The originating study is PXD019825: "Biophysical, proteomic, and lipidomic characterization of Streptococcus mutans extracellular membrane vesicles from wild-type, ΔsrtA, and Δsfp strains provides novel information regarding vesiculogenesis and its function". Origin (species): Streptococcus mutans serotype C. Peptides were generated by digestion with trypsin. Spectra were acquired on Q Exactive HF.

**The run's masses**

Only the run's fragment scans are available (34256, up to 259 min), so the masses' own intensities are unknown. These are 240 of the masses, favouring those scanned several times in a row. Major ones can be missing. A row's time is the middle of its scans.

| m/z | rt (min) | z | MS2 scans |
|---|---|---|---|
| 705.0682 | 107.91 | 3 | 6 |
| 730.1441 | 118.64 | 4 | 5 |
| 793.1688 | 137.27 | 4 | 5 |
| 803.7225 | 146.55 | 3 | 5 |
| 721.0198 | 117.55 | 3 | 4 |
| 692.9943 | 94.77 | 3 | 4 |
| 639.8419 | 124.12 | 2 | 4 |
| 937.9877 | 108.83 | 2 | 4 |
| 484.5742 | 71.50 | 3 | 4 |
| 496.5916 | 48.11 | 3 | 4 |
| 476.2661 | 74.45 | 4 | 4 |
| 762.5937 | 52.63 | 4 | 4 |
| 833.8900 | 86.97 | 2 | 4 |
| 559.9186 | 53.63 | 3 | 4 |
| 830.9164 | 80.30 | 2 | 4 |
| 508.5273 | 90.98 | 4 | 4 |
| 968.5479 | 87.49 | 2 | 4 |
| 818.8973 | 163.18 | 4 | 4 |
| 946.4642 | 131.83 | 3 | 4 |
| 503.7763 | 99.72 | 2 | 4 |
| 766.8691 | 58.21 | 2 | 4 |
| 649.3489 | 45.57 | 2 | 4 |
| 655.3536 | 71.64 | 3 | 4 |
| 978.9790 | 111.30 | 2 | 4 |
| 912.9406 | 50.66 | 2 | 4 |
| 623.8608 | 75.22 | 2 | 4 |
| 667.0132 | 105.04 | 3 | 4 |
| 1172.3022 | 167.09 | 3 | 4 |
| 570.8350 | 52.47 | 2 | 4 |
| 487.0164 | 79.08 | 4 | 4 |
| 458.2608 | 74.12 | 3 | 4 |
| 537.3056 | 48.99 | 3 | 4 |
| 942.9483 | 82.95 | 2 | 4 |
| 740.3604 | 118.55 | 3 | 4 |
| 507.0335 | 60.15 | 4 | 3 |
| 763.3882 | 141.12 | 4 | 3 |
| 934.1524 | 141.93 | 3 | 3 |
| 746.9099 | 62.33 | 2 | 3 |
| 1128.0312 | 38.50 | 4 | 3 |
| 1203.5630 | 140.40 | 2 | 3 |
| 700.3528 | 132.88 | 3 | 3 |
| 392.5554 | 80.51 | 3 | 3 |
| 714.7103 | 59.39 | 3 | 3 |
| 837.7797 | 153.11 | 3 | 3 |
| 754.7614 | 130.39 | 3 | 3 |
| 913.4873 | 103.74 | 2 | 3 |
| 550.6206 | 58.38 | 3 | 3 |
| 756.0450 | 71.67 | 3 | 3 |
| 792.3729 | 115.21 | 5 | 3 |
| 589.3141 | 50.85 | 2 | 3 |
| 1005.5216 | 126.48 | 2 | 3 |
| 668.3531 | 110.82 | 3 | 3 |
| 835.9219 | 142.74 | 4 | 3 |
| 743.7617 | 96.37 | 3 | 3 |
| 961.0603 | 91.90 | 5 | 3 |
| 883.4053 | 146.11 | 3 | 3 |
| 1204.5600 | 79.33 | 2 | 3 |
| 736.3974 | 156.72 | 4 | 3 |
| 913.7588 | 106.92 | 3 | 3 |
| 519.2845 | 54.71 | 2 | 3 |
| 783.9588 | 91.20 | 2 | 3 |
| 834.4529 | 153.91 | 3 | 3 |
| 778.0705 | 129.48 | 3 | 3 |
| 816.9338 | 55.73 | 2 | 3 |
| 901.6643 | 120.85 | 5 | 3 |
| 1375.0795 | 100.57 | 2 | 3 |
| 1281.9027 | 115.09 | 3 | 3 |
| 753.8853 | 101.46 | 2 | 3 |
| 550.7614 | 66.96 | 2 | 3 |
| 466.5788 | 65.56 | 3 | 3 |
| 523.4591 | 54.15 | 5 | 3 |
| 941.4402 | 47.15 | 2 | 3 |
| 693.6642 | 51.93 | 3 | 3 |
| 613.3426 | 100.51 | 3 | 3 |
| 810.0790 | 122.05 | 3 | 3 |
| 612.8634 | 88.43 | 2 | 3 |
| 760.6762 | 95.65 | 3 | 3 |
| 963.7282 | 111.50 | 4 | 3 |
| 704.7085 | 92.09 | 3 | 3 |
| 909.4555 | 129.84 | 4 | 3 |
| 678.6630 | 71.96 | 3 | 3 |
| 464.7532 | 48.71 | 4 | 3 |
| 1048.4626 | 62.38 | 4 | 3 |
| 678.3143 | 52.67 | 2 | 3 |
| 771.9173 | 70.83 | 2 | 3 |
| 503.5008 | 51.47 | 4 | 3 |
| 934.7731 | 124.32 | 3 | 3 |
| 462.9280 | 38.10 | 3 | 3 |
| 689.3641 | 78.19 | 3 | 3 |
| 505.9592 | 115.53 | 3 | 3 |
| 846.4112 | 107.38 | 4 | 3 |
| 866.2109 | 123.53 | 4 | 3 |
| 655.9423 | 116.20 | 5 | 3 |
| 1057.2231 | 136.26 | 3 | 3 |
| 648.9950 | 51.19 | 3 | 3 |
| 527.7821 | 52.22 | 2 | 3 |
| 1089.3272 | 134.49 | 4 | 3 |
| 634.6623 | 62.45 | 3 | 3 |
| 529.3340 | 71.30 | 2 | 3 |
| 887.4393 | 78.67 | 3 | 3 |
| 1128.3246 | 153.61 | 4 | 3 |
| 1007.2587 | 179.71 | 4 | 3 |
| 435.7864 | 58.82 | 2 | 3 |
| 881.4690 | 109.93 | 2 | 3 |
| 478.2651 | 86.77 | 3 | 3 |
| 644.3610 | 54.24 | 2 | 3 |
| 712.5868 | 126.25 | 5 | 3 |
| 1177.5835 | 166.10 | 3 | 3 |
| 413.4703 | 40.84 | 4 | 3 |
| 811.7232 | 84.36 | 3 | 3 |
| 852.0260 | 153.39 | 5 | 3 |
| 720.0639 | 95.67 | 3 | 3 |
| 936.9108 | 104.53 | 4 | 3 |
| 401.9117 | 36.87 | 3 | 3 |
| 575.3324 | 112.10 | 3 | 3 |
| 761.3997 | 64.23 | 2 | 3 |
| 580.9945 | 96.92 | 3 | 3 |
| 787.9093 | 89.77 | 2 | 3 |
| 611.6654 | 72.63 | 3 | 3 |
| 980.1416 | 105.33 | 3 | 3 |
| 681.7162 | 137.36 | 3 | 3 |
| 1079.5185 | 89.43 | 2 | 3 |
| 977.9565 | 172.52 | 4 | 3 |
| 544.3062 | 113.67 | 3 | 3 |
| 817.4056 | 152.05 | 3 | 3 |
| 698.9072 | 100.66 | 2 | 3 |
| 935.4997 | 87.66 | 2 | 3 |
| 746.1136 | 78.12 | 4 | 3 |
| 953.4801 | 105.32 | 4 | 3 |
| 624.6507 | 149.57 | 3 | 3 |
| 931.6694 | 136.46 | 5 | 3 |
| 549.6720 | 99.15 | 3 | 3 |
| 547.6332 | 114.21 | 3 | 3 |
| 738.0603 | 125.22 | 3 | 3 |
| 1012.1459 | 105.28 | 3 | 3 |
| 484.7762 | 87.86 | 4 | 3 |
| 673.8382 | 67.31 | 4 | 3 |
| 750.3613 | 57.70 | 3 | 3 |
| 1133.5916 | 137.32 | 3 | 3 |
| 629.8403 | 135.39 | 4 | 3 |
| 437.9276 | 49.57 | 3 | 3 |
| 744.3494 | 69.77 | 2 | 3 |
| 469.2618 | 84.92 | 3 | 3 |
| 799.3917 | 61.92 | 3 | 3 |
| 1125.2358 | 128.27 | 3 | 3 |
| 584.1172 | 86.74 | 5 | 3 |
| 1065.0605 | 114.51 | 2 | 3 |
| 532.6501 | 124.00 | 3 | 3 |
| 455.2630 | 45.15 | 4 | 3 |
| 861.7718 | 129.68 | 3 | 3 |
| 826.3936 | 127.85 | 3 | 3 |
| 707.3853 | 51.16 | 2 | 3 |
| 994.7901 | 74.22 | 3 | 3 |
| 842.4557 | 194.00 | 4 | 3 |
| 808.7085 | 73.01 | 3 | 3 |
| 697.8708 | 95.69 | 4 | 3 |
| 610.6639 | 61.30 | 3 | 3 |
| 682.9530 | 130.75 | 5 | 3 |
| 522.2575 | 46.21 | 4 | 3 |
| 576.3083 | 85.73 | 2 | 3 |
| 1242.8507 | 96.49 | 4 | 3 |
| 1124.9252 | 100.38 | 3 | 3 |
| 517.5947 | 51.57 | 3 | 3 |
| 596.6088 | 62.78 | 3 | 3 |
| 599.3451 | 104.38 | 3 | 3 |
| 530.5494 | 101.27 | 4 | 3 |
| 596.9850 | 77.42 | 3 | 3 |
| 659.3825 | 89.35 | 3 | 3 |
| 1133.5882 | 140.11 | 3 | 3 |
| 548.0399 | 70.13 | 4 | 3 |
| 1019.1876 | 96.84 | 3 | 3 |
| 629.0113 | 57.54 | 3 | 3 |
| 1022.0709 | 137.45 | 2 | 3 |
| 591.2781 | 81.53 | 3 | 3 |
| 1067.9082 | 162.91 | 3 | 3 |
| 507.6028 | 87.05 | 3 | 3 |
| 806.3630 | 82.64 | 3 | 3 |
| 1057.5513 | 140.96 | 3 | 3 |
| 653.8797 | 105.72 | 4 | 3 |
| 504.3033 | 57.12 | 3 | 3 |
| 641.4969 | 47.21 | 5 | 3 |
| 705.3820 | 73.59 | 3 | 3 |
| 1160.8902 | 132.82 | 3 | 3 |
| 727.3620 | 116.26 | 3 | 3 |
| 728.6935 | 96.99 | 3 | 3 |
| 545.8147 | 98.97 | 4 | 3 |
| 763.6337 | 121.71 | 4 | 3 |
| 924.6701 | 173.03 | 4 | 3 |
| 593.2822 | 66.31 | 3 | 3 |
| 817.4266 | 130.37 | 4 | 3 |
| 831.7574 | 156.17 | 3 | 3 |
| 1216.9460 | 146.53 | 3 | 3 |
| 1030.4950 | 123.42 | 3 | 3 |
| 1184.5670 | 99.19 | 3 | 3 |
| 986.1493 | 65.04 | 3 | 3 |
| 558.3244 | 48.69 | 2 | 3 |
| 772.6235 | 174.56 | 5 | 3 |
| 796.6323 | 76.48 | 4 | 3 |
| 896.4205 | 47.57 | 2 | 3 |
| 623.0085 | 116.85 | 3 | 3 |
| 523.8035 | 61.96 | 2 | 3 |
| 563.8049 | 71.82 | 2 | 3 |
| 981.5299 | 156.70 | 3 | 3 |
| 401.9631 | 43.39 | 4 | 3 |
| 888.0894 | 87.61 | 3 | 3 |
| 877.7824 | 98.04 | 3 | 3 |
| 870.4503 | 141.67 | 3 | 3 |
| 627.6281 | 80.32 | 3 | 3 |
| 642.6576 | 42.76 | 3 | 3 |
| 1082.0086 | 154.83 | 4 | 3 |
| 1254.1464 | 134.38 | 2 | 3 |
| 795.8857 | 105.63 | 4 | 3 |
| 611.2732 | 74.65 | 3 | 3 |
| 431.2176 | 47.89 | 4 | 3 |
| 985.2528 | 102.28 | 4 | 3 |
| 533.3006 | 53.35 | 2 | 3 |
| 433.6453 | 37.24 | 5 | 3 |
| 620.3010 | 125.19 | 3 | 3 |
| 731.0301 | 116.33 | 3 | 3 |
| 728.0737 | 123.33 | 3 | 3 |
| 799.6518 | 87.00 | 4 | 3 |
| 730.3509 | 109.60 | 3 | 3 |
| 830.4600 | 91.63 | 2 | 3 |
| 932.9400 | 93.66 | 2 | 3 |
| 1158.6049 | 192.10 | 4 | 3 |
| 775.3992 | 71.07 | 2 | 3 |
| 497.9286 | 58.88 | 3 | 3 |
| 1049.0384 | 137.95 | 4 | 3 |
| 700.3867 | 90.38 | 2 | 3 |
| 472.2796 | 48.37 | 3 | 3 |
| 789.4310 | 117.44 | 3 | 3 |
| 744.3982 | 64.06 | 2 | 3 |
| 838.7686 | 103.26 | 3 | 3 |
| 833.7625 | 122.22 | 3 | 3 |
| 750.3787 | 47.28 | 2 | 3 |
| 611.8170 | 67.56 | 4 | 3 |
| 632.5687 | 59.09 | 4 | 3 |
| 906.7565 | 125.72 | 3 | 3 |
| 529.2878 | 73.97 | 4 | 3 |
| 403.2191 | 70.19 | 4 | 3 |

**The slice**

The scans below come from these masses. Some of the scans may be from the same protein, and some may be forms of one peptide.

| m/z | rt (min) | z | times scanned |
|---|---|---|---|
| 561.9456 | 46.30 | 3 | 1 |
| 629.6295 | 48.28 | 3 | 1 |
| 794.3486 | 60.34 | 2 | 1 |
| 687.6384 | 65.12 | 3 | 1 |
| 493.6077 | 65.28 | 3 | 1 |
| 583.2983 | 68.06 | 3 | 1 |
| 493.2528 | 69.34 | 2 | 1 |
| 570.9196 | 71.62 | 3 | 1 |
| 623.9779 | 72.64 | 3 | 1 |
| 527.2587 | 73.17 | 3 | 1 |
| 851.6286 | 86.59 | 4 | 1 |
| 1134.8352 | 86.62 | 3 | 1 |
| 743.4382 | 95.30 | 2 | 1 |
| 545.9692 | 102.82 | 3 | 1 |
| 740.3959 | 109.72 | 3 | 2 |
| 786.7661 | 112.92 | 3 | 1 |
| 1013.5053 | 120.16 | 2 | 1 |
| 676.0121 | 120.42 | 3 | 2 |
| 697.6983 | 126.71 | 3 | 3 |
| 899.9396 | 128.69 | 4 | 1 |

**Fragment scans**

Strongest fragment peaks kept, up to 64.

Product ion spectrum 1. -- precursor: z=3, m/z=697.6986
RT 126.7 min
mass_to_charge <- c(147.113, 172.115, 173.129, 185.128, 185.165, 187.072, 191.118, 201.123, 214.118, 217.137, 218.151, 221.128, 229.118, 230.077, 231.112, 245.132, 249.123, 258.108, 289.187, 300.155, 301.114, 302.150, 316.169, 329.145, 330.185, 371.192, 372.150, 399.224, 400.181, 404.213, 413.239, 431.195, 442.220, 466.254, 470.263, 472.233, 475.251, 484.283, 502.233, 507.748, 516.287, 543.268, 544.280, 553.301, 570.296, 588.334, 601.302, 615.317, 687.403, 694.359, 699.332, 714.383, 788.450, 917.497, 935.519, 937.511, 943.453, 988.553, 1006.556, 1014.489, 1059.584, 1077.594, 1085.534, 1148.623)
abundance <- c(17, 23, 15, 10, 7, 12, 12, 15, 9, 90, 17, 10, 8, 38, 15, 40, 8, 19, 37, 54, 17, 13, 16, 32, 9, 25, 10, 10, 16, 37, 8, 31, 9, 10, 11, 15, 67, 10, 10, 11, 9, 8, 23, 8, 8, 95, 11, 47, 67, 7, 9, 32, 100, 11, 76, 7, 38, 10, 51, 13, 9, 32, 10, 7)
Peak identities:
147.113: y1 +K
218.151: y2 +A
289.187: y3 +A
404.213: y4 +D
475.251: y5 +A
588.334: y6 +L
687.403: y7 +V
788.450: y8 +T
935.519: y9 +F
1006.556: y10 +A
1077.594: y11 +A
1148.623: y12 +A
245.132: b2 +ML
316.169: b3 +A
431.195: b4 +D
544.280: b5 +L
615.317: b6 +A
714.383: b7 +V
943.453: b9 +ND
1014.489: b10 +A
1085.534: b11 +A
201.123: y2-NH3
988.553: y10-H2O
1059.584: y11-H2O
217.137: a2
516.287: a5
185.128: internal LA
187.072: internal AD
214.118: internal VN
221.128: internal FT-CO
229.118: internal DL
230.077: internal ND
231.112: internal FT-H2O
249.123: internal FT
258.108: internal DAA
300.155: internal LAD
301.114: internal NDA
329.145: internal VND
371.192: internal ADLA
372.150: internal NDAA
399.224: internal DLAV
400.181: internal AVND
413.239: internal LADL
Best hit: MLADLAVNDAAAFTVLADAAK (99%)

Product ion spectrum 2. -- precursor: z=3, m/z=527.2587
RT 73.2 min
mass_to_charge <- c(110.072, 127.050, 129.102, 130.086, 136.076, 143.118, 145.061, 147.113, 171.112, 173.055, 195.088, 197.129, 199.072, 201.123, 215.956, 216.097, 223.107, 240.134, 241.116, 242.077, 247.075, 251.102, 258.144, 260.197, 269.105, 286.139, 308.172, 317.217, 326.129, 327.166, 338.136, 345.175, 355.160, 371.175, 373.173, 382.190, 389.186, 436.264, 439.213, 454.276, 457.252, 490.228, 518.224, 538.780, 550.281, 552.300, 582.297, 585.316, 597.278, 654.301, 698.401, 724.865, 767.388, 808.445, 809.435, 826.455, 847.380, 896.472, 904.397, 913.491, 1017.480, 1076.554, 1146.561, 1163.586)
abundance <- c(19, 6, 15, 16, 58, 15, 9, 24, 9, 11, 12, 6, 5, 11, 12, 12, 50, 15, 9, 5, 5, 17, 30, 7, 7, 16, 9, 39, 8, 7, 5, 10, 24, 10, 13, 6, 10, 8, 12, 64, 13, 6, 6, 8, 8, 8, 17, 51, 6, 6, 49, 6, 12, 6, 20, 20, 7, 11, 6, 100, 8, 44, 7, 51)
Peak identities:
147.113: y1 +K
260.197: y2 +L
317.217: y3 +G
454.276: y4 +H
585.316: y5 +M
698.401: y6 +L
826.455: y7 +Q
913.491: y8 +S
457.252: y8²⁺
1076.554: y9 +Y
538.780: y9²⁺
1163.586: y10 +S
582.297: y10²⁺
724.865: y13²⁺ +N[Deamidated]GL
247.075: b2 +MN[Deamidated]
129.102: y1-H2O
130.086: y1-NH3
436.264: y4-H2O
809.435: y7-NH3
896.472: y8-NH3
1146.561: y10-NH3
143.118: internal GL-CO
145.061: internal N[Deamidated]G-CO
171.112: internal GL
173.055: internal N[Deamidated]G
195.088: internal HG
201.123: internal LS
216.097: internal SQ
223.107: internal SY-CO
240.134: internal GLS-H2O
251.102: internal SY
258.144: internal GLS
269.105: internal MH
286.139: internal N[Deamidated]GL
308.172: internal HGL
326.129: internal MHG
338.136: internal SYS
373.173: internal N[Deamidated]GLS
382.190: internal LMH
439.213: internal LMHG
110.072: imm H
136.076: imm Y
Best hit: MN[Deamidated]GLSYSQLMHGLK (99%)

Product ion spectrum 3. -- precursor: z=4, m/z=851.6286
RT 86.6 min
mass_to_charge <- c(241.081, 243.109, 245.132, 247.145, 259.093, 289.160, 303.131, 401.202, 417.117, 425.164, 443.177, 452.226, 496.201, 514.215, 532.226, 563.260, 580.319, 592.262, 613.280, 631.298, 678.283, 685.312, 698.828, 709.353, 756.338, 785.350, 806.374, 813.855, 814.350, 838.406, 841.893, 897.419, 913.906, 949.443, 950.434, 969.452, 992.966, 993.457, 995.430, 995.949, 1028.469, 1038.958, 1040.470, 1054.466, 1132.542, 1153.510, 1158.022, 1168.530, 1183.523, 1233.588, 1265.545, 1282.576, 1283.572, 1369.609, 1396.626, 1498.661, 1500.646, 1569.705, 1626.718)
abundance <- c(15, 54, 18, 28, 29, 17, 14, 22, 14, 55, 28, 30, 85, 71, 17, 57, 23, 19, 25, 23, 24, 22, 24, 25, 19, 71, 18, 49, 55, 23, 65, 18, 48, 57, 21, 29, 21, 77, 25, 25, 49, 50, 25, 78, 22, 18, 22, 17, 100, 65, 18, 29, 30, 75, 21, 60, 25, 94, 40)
Peak identities:
289.160: y2 +NR
452.226: y3 +Y
580.319: y4 +K
709.353: y5 +E
838.406: y6 +E
1054.466: y8 +SE
1183.523: y9 +E
592.262: y9²⁺
1282.576: y10 +V
1369.609: y11 +S
685.312: y11²⁺
1498.661: y12 +E
1569.705: y13 +A
785.350: y13²⁺
841.893: y14²⁺ +I
949.443: y16²⁺ +SQ
992.966: y17²⁺ +S
1028.469: y18²⁺ +A
1265.545: y22²⁺
532.226: b5
631.298: b6 +V
950.434: y7-NH3
897.419: y15-NH3²⁺
443.177: b4-H2O
514.215: b5-H2O
613.280: b6-H2O
241.081: internal EE-H2O
243.109: internal NQ
259.093: internal EE
303.131: internal SSQ
401.202: internal ETAV
1283.572: y10 13C
Best hit: ETETAVNQSEEEASSQIAESVESEEEKYNR picked at isotope +1 (90%)

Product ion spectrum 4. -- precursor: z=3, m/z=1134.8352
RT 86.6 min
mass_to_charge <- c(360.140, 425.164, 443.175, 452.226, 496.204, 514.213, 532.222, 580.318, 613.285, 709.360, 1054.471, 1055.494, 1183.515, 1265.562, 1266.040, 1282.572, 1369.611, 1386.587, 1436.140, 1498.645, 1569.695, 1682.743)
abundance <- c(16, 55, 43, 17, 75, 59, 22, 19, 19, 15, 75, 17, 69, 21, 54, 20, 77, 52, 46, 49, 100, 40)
Peak identities:
452.226: y3 +YNR
580.318: y4 +K
709.360: y5 +E
1054.471: y8 +SEE
1183.515: y9 +E
1282.572: y10 +V
1369.611: y11 +S
1498.645: y12 +E
1569.695: y13 +A
1265.562: y22²⁺
1386.587: y24²⁺ +NQ
1436.140: y25²⁺ +V
360.140: b3 +ETE
532.222: b5 +TA
443.175: b4-H2O
514.213: b5-H2O
613.285: b6-H2O
Best hit: ETETAVNQSEEEASSQIAESVESEEEKYNR (90%)

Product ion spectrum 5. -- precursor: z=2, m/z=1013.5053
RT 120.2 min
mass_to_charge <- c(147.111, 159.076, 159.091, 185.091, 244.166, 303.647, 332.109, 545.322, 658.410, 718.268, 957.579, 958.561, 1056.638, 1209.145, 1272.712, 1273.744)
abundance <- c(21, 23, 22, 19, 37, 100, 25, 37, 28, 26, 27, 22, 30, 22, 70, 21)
Peak identities:
147.111: y1 +K
244.166: y2 +P
545.322: y5 +LST
658.410: y6 +I
957.579: y8 +WL
1056.638: y9 +V
1272.712: y11 +TD
159.076: b2 +TG
332.109: internal TDD
159.091: imm W
Best hit: TGTTDDYTDVWLILSTPK (90%)

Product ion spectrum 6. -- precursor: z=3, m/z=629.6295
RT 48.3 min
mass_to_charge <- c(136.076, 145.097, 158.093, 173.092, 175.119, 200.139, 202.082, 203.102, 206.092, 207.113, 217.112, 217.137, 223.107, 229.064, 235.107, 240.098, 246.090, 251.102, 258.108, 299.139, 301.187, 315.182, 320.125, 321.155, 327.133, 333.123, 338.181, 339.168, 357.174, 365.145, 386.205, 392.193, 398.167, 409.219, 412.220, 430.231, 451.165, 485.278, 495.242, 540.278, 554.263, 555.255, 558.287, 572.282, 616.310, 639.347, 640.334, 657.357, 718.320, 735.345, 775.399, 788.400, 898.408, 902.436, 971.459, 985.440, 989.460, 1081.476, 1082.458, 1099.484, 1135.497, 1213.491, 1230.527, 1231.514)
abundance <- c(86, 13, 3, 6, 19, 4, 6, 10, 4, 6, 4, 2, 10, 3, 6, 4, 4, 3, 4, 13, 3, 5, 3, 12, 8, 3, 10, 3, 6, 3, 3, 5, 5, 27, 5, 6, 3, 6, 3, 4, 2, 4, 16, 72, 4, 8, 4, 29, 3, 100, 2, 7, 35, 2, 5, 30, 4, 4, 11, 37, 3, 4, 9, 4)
Peak identities:
175.119: y1 +R
338.181: y2 +Y
409.219: y3 +A
572.282: y4 +Y
735.345: y5 +Y
898.408: y6 +Y
985.440: y7 +S
1099.484: y8 +N
1230.527: y9 +M
173.092: b2 +TA
301.187: b3 +K
430.231: b4 +E
558.287: b5 +Q
657.357: b6 +V
788.400: b7 +M
902.436: b8 +N
495.242: b9²⁺ +S
158.093: y1-NH3
321.155: y2-NH3
392.193: y3-NH3
555.255: y4-NH3
718.320: y5-NH3
1081.476: y8-H2O
1082.458: y8-NH3
1213.491: y9-NH3
412.220: b4-H2O
540.278: b5-H2O
639.347: b6-H2O
640.334: b6-NH3
971.459: b9-H2O
1135.497: b10-NH3
145.097: a2
200.139: internal AK
202.082: internal NS
207.113: internal YA-CO
223.107: internal SY-CO
235.107: internal YA
240.098: internal EQ-H2O
246.090: internal MN
251.102: internal SY
258.108: internal EQ
299.139: internal YY-CO
327.133: internal YY
333.123: internal MNS
339.168: internal EQV-H2O
357.174: internal EQV
365.145: internal NSY
386.205: internal KEQ
136.076: imm Y
Best hit: TAKEQVMNSYYYAYR (99%)

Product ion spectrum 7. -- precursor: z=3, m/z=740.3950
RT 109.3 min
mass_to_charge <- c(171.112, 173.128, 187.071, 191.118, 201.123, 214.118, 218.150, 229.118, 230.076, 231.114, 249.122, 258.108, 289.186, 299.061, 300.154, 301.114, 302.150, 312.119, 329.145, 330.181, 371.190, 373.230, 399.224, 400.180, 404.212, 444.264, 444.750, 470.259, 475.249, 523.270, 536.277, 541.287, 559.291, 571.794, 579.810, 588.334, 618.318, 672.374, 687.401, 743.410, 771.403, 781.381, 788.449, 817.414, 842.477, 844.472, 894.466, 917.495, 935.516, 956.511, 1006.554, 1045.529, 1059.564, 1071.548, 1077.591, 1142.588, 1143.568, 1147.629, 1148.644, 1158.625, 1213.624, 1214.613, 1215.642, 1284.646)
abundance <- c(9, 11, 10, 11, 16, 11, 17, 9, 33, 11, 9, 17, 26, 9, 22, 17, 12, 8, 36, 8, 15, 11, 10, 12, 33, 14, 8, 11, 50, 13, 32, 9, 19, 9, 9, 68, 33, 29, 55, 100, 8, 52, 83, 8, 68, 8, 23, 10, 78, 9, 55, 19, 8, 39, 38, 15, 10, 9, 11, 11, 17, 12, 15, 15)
Compared with scan 1, the neutral mass is about 128.09 Da heavier. The peaks in common include that scan's y4, y5, y6, y7, y8, y9, y10 and y11. Shifted by that mass: that scan's b2 to 373.230 (b3 here), b3 to 444.264 (b4 here), b4 to 559.291 (b5 here), b5 to 672.374 (b6 here), b6 to 743.410 (b7 here).
Peak identities:
218.150: y2 +AK
289.186: y3 +A
404.212: y4 +D
475.249: y5 +A
588.334: y6 +L
687.401: y7 +V
788.449: y8 +T
935.516: y9 +F
1006.554: y10 +A
1077.591: y11 +A
373.230: b3 +KML
444.264: b4 +A
559.291: b5 +D
672.374: b6 +L
743.410: b7 +A
842.477: b8 +V
956.511: b9 +N
1071.548: b10 +D
536.277: b10²⁺
1142.588: b11 +A
571.794: b11²⁺
1213.624: b12 +A
1284.646: b13 +A
201.123: y2-NH3
171.112: internal AV
187.071: internal AD
214.118: internal VN
229.118: internal DL
230.076: internal ND
231.114: internal FT-H2O
249.122: internal FT
258.108: internal DAA
300.154: internal LAD
301.114: internal NDA
329.145: internal VND
371.190: internal ADLA
399.224: internal DLAV
400.180: internal AVND
Best hit: KMLADLAVNDAAAFTVLADAAK (99%)

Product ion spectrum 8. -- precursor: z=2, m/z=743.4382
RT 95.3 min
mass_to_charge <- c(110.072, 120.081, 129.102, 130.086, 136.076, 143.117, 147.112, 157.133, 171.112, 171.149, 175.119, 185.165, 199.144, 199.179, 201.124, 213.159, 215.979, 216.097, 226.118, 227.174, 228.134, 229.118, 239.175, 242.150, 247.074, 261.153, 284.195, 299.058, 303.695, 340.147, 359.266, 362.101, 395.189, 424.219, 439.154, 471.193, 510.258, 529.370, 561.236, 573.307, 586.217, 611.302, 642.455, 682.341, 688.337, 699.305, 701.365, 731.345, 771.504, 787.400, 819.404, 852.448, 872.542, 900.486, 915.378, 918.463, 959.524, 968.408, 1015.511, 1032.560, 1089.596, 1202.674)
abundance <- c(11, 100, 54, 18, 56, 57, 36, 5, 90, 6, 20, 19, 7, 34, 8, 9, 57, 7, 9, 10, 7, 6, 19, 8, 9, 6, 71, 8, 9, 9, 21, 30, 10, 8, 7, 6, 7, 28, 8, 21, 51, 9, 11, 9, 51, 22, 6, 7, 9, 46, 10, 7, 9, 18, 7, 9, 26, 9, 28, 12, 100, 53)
Peak identities:
147.112: y1 +K
359.266: y3 +LV
529.370: y5 +GL
642.455: y6 +I
771.504: y7 +E
872.542: y8 +T
1032.560: y9 +C[Carbamidomethyl]
1089.596: y10 +G
1202.674: y11 +L
171.112: b2 +AV
284.195: b3 +I
129.102: y1-H2O
130.086: y1-NH3
143.117: a2
Best hit: AVILGC[Carbamidomethyl]TEIGLLVK (99%)

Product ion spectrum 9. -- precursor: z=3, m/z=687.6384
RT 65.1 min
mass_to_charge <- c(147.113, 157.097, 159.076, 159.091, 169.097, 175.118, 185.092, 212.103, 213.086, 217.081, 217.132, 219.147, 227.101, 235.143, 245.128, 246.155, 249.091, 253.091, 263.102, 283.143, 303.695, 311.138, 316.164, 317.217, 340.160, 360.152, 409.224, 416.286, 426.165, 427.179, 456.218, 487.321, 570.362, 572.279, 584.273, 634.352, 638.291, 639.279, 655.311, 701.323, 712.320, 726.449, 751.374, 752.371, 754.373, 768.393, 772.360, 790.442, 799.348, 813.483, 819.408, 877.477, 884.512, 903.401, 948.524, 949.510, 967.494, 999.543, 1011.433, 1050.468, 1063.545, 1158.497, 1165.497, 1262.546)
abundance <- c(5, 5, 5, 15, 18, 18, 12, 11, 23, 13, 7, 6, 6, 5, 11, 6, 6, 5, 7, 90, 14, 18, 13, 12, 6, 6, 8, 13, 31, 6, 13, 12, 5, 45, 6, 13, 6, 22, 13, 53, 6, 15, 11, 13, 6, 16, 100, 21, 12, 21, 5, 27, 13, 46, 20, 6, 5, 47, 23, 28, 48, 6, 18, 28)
Peak identities:
175.118: y1 +R
246.155: y2 +A
409.224: y3 +Y
572.279: y4 +Y
701.323: y5 +E
772.360: y6 +A
903.401: y7 +M
1050.468: y8 +F
1165.497: y9 +D
1262.546: y10 +P
584.273: b5
712.320: b6 +Q
799.348: b7 +S
1011.433: b9 +PD
1158.497: b10 +F
227.101: b4-NH3²⁺
217.081: a2
340.160: internal PNQ
360.152: internal PDF
Best hit: DEKPNQSPDFMAEYYAR (99%)

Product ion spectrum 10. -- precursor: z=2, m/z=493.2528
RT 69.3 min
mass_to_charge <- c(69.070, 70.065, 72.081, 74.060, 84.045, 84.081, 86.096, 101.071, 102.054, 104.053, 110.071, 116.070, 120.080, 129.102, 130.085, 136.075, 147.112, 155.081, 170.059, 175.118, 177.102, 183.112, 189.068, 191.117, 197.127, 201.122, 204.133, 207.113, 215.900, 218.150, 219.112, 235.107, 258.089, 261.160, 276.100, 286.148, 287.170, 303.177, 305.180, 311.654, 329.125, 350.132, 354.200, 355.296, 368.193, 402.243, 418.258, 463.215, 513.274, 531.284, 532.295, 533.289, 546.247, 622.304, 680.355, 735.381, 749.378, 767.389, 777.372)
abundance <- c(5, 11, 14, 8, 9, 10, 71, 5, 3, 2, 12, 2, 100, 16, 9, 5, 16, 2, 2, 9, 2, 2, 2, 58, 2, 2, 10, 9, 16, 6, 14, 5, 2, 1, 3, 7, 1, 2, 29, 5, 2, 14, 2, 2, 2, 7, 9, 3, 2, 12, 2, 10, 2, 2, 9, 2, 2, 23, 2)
Peak identities:
147.112: y1 +K
204.133: y2 +G
305.180: y3 +T
533.289: y5 +DL
680.355: y6 +F
767.389: y7 +S
219.112: b2 +AF
129.102: y1-H2O
130.085: y1-NH3
287.170: y3-H2O
201.122: y4-NH3²⁺
749.378: y7-H2O
191.117: a2
207.113: internal FS-CO
235.107: internal FS
350.132: internal SFD
463.215: internal SFDL
74.060: imm T
84.081: imm K-NH3
86.096: imm L/I
120.080: imm F
Best hit: AFSFDLTGK (99%)

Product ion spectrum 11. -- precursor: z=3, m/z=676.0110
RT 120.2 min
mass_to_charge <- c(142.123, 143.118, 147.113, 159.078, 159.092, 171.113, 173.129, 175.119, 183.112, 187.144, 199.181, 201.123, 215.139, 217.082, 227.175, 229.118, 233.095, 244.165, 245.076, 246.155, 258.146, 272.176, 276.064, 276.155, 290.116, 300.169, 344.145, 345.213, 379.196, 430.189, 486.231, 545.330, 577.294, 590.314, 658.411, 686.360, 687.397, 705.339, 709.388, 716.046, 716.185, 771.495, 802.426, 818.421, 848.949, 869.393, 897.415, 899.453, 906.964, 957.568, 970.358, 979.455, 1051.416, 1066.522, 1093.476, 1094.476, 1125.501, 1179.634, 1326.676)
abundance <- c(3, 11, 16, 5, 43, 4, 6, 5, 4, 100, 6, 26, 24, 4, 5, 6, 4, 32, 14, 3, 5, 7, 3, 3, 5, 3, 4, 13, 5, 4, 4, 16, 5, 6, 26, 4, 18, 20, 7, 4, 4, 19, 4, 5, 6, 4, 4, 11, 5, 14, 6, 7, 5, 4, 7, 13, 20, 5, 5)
Same neutral mass as scan 5, at another charge and at about the same time. The peaks in common include scan 5's b2, y1, y2, y5, y6 and y8.
Peak identities:
147.113: y1 +K
244.165: y2 +P
345.213: y3 +T
545.330: y5 +LS
658.411: y6 +I
771.495: y7 +L
957.568: y8 +W
159.078: b2 +TG
970.358: b9
709.388: y12-H2O²⁺
1051.416: b10-H2O
159.092: imm W
Best hit: TGTTDDYTDVWLILSTPK (90%)

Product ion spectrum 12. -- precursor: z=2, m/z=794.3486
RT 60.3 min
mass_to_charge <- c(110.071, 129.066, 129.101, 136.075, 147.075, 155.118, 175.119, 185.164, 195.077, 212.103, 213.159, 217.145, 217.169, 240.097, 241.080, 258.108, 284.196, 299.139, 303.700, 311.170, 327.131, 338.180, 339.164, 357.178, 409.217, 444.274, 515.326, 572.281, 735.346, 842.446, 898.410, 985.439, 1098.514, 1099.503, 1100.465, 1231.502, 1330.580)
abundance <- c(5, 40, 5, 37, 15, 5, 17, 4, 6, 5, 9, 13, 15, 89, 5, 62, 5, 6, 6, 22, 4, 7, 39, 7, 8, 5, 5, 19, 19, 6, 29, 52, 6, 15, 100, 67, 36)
Against scan 6, the neutral mass is about 299.18 Da lighter. Recurring here: that scan's y1, y2, y3, y4, y5, y6 and y7.
Peak identities:
175.119: y1 +R
338.180: y2 +Y
409.217: y3 +A
572.281: y4 +Y
735.346: y5 +Y
898.410: y6 +Y
985.439: y7 +S
1100.465: y8 +N[Deamidated]
1231.502: y9 +M
1330.580: y10 +V
258.108: b2 +EQ
357.178: b3 +V
240.097: b2-H2O
241.080: b2-NH3
339.164: b3-H2O
299.139: internal YY-CO
327.131: internal YY
136.075: imm Y
Best hit: EQVMN[Deamidated]SYYYAYR (99%)

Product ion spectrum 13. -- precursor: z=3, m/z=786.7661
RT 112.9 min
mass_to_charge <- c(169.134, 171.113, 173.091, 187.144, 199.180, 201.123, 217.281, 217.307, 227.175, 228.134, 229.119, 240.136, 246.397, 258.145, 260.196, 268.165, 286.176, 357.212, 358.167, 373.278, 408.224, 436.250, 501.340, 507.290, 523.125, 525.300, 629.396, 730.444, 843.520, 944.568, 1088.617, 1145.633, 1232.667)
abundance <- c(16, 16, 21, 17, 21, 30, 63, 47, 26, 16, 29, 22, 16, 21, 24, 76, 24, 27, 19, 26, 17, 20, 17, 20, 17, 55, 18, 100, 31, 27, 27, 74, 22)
Peak identities:
260.196: y2 +LK
373.278: y3 +L
187.144: y3²⁺
501.340: y4 +Q
629.396: y5 +Q
730.444: y6 +T
843.520: y7 +L
944.568: y8 +T
1088.617: y10 +GS
1145.633: y11 +G
1232.667: y12 +S
173.091: b2 +AT
286.176: b3 +L
357.212: b4 +A
268.165: b3-H2O
525.300: b6-H2O
171.113: internal LG
199.180: internal LL-CO
227.175: internal LL
228.134: internal GLG
258.145: internal ASV
Best hit: ATLASVLGLGENSGGSTLTQQLLK (99%)

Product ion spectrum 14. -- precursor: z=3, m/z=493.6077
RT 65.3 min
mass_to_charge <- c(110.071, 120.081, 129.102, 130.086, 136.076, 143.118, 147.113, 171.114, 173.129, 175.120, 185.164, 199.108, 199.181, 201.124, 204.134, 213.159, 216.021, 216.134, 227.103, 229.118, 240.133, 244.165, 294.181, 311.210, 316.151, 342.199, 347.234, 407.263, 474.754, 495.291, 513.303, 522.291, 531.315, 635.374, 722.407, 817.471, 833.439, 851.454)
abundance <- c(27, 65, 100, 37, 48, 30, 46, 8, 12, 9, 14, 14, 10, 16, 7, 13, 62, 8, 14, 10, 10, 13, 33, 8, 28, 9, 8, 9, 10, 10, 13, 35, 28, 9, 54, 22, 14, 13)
Peak identities:
147.113: y1 +K
294.181: y2 +F
407.263: y3 +L
204.134: y3²⁺
522.291: y4 +D
635.374: y5 +L
722.407: y6 +S
851.454: y7 +E
474.754: y8²⁺ +P
216.134: b2 +SK
531.315: b5 +LTT
129.102: y1-H2O
130.086: y1-NH3
833.439: y7-H2O
199.108: b2-NH3
311.210: b3-H2O
513.303: b5-H2O
173.129: internal SL-CO
201.124: internal SL
227.103: internal PE
229.118: internal LD
316.151: internal SLD
342.199: internal LDL
120.081: imm F
Best hit: SKLTTPESLDLFK (99%)

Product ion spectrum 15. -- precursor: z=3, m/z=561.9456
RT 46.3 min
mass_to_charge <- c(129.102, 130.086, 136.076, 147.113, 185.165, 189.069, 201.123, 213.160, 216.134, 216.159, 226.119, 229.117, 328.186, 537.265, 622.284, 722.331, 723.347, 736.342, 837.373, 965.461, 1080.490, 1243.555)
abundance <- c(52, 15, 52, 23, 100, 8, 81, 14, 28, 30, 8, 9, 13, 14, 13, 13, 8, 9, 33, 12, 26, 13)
Peak identities:
147.113: y1 +K
537.265: y4 +FNE
837.373: y7 +DGQ
965.461: y8 +K
1080.490: y9 +D
1243.555: y10 +Y
622.284: y10²⁺
736.342: y12²⁺ +DI
213.160: b2 +LV
328.186: b3 +D
129.102: y1-H2O
130.086: y1-NH3
185.165: a2
201.123: internal DI-CO
229.117: internal DI
136.076: imm Y
Best hit: LVDIYDKDGQFNEK (99%)

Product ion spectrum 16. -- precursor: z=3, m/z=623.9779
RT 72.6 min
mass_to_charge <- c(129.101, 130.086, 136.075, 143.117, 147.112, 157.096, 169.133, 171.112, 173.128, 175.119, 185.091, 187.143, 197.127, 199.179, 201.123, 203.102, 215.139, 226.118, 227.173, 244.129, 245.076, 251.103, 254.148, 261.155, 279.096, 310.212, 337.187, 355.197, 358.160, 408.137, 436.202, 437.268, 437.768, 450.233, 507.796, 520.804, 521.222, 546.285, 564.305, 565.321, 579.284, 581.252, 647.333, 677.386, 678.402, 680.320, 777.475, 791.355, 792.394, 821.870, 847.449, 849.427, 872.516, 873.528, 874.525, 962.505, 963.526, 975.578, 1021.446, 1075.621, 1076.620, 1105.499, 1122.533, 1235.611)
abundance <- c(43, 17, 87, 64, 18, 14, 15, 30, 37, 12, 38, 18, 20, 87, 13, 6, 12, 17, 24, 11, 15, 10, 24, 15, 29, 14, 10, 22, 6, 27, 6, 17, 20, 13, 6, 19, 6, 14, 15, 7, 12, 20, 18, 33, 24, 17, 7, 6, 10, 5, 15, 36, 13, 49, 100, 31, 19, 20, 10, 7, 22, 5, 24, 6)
Peak identities:
147.112: y1 +K
436.202: y4 +DSS
564.305: y5 +K
677.386: y6 +I
792.394: y7 +D
849.427: y8 +G
962.505: y9 +L
1122.533: y10 +C[Carbamidomethyl]
1235.611: y11 +L
821.870: y14²⁺ +YDE
227.173: b2 +II
129.101: y1-H2O
130.086: y1-NH3
546.285: y5-H2O
1105.499: y10-NH3
199.179: a2
358.160: internal DEL
408.137: internal YDE
521.222: internal IYDE
136.075: imm Y
Best hit: IIYDELC[Carbamidomethyl]LGDIKDSSK picked at isotope +1 (99%)

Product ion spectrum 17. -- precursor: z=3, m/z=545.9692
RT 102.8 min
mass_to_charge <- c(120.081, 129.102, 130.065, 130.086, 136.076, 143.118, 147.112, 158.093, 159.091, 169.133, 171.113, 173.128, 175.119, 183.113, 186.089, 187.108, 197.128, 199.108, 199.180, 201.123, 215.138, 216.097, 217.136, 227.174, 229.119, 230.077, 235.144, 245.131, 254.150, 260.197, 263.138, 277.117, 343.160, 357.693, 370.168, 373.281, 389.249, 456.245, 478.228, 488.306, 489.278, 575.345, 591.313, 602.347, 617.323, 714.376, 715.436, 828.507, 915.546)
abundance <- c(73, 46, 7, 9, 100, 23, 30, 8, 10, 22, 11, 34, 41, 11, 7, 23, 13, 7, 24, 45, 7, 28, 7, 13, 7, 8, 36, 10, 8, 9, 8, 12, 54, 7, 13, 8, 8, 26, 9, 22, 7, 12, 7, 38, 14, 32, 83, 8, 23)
Peak identities:
147.112: y1 +K
260.197: y2 +L
373.281: y3 +L
488.306: y4 +D
602.347: y5 +N
715.436: y6 +L
828.507: y7 +I
915.546: y8 +S
263.138: b2 +VY
478.228: b4 +SQ
129.102: y1-H2O
130.086: y1-NH3
245.131: b2-H2O
235.144: a2
343.160: internal LND
456.245: internal ILND
136.076: imm Y
Best hit: VYSQATASILNDLLK (99%)

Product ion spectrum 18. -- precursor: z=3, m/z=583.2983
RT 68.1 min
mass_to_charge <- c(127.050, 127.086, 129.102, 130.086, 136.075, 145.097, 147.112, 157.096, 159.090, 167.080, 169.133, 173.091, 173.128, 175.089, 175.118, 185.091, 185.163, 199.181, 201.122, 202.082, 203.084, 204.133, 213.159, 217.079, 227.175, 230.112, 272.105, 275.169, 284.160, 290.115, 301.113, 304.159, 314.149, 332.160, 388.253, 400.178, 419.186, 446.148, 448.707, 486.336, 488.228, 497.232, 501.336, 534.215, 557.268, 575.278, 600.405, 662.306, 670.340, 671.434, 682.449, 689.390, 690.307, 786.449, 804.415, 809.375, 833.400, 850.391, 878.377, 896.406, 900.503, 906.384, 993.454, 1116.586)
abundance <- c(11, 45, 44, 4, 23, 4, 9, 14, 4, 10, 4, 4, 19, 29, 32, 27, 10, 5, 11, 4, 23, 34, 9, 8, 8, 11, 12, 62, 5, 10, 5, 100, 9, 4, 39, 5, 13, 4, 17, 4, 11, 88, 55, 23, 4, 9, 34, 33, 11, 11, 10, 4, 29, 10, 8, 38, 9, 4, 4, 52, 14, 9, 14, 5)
Peak identities:
147.112: y1 +K
204.133: y2 +G
275.169: y3 +A
388.253: y4 +I
501.336: y5 +I
600.405: y6 +V
671.434: y7 +A
900.503: y9 +ND
1116.586: y11 +SE
203.084: b2 +AM
290.115: b3 +S
129.102: y1-H2O
130.086: y1-NH3
272.105: b3-H2O
175.089: a2
301.113: internal NDA
314.149: internal MSL-H2O
332.160: internal MSL
400.178: internal NDAV
446.148: internal SEND
Best hit: AMSLTQSENDAVIIAGK (90%)

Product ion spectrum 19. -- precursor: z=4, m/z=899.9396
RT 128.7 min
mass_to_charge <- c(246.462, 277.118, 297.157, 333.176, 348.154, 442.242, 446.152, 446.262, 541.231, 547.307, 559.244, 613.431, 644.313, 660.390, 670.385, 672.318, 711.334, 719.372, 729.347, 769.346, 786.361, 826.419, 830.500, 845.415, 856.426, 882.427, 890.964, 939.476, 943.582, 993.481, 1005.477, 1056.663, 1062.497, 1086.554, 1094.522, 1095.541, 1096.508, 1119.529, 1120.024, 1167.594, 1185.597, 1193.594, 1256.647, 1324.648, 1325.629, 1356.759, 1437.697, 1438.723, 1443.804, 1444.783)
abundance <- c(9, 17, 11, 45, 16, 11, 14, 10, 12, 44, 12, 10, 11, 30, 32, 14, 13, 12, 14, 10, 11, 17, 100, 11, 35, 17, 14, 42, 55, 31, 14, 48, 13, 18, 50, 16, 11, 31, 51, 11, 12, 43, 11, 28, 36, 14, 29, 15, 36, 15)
Peak identities:
442.242: y4
856.426: y9
993.481: y10 +H
1094.522: y11 +T
1193.594: y12 +V
1324.648: y13 +M
719.372: y14²⁺ +L
826.419: y16²⁺ +TI
1005.477: y19²⁺ +DDQ
1062.497: y20²⁺ +N
1119.529: y21²⁺ +N
446.152: b4
559.244: b5 +L
672.318: b6 +L
786.361: b7 +N
939.476: y18-NH3²⁺
541.231: b5-H2O
769.346: b7-NH3
882.427: b8-NH3
348.154: internal FEA
1120.024: y21²⁺ 13C
Best hit: NSEDLLNLFEAINNDDQTILMVTHSANAASHAK (90%)

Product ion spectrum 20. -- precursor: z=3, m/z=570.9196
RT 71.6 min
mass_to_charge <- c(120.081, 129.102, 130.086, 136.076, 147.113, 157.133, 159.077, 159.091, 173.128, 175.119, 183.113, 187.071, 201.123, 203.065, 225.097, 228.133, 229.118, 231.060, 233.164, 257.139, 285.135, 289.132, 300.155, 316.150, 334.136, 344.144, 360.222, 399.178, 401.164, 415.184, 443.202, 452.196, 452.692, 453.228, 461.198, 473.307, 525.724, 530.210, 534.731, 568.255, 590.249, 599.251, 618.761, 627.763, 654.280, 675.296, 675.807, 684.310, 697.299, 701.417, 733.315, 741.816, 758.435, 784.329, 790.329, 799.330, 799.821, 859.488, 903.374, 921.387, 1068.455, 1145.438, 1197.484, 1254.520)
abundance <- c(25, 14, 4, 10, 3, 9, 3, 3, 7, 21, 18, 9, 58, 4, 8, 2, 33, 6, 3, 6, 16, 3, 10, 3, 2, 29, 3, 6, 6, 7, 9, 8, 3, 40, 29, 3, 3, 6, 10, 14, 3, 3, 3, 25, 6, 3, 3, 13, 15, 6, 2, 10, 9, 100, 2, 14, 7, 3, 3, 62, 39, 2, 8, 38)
Peak identities:
175.119: y1 +R
453.228: y3 +FM
568.255: y4 +D
697.299: y5 +E
784.329: y6 +S
921.387: y7 +H
461.198: y7²⁺
1068.455: y8 +F
534.731: y8²⁺
1197.484: y9 +E
599.251: y9²⁺
1254.520: y10 +G
627.763: y10²⁺
684.310: y11²⁺ +I
741.816: y12²⁺ +D
799.330: y13²⁺ +D
229.118: b2 +ID
344.144: b3 +D
289.132: y2-NH3
903.374: y7-H2O
452.196: y7-H2O²⁺
525.724: y8-H2O²⁺
590.249: y9-H2O²⁺
618.761: y10-H2O²⁺
675.296: y11-H2O²⁺
790.329: y13-H2O²⁺
201.123: a2
316.150: a3
159.077: internal GE-CO
187.071: internal GE
203.065: internal DD-CO
225.097: internal HS
231.060: internal DD
257.139: internal FH-CO
285.135: internal FH
300.155: internal IGE
401.164: internal DDIG
415.184: internal DIGE
120.081: imm F
Best hit: IDDIGEFHSEDFMR (99%)

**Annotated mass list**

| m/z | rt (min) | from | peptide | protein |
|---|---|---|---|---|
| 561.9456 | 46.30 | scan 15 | LVDIYDKDGQFNEK | ftsY |
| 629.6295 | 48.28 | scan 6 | TAKEQVMNSYYYAYR | rplT |
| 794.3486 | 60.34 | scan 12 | EQVMN[Deamidated]SYYYAYR | rplT |
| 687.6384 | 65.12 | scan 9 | DEKPNQSPDFMAEYYAR | ftsY |
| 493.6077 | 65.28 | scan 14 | SKLTTPESLDLFK | murE |
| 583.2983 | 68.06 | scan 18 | AMSLTQSENDAVIIAGK | murE |
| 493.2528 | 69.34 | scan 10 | AFSFDLTGK | murE |
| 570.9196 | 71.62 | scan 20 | IDDIGEFHSEDFMR | ftsY |
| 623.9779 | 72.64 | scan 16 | IIYDELC[Carbamidomethyl]LGDIKDSSK picked at isotope +1 | Aspartate/glutamate racemase family protein (A0AAX1K5C6) |
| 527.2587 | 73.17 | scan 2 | MN[Deamidated]GLSYSQLMHGLK | rplT |
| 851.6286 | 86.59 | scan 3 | ETETAVNQSEEEASSQIAESVESEEEKYNR picked at isotope +1 | ftsY |
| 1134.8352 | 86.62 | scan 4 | ETETAVNQSEEEASSQIAESVESEEEKYNR | ftsY |
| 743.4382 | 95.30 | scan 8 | AVILGC[Carbamidomethyl]TEIGLLVK | Aspartate/glutamate racemase family protein (A0AAX1K5C6) |
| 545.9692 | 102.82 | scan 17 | VYSQATASILNDLLK | pbp1b |
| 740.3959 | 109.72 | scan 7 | KMLADLAVNDAAAFTVLADAAK | rplT |
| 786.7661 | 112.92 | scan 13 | ATLASVLGLGENSGGSTLTQQLLK | pbp1b |
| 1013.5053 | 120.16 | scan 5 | TGTTDDYTDVWLILSTPK | pbp1b |
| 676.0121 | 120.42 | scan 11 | TGTTDDYTDVWLILSTPK | pbp1b |
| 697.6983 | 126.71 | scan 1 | MLADLAVNDAAAFTVLADAAK | rplT |
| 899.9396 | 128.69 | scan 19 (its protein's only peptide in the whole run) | NSEDLLNLFEAINNDDQTILMVTHSANAASHAK | ABC transporter ATP-binding protein (A0AAX1K442) (rests on one peptide) |

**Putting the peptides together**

- Scans 1, 2, 6, 7 and 12: 5 peptides of Large ribosomal subunit protein bL20 (rplT, Q8DV20). These scans cover residues 34-48, 71-84 and 93-114 of its 119 residues.
- Scans 3, 4, 9, 15 and 20: 4 peptides of Signal recognition particle receptor FtsY (ftsY, Q8CWX8). These scans cover residues 124-140, 170-199, 274-287 and 478-491 of its 498 residues.
- Scans 5, 11, 13 and 17: 3 peptides of Membrane carboxypeptidase, penicillin-binding protein 1b (pbp1b, Q8DS45). These scans cover residues 158-181, 602-616 and 647-664 of its 784 residues.
- Scans 8 and 16: 2 peptides of Aspartate/glutamate racemase family protein (IGS65_007930, A0AAX1K5C6). These scans cover residues 159-174 and 191-204 of its 230 residues.
- Scans 10, 14 and 18: 3 peptides of UDP-N-acetylmuramoyl-L-alanyl-D-glutamate--L-lysine ligase (murE, Q8DST2). These scans cover residues 159-171, 278-286 and 441-457 of its 483 residues.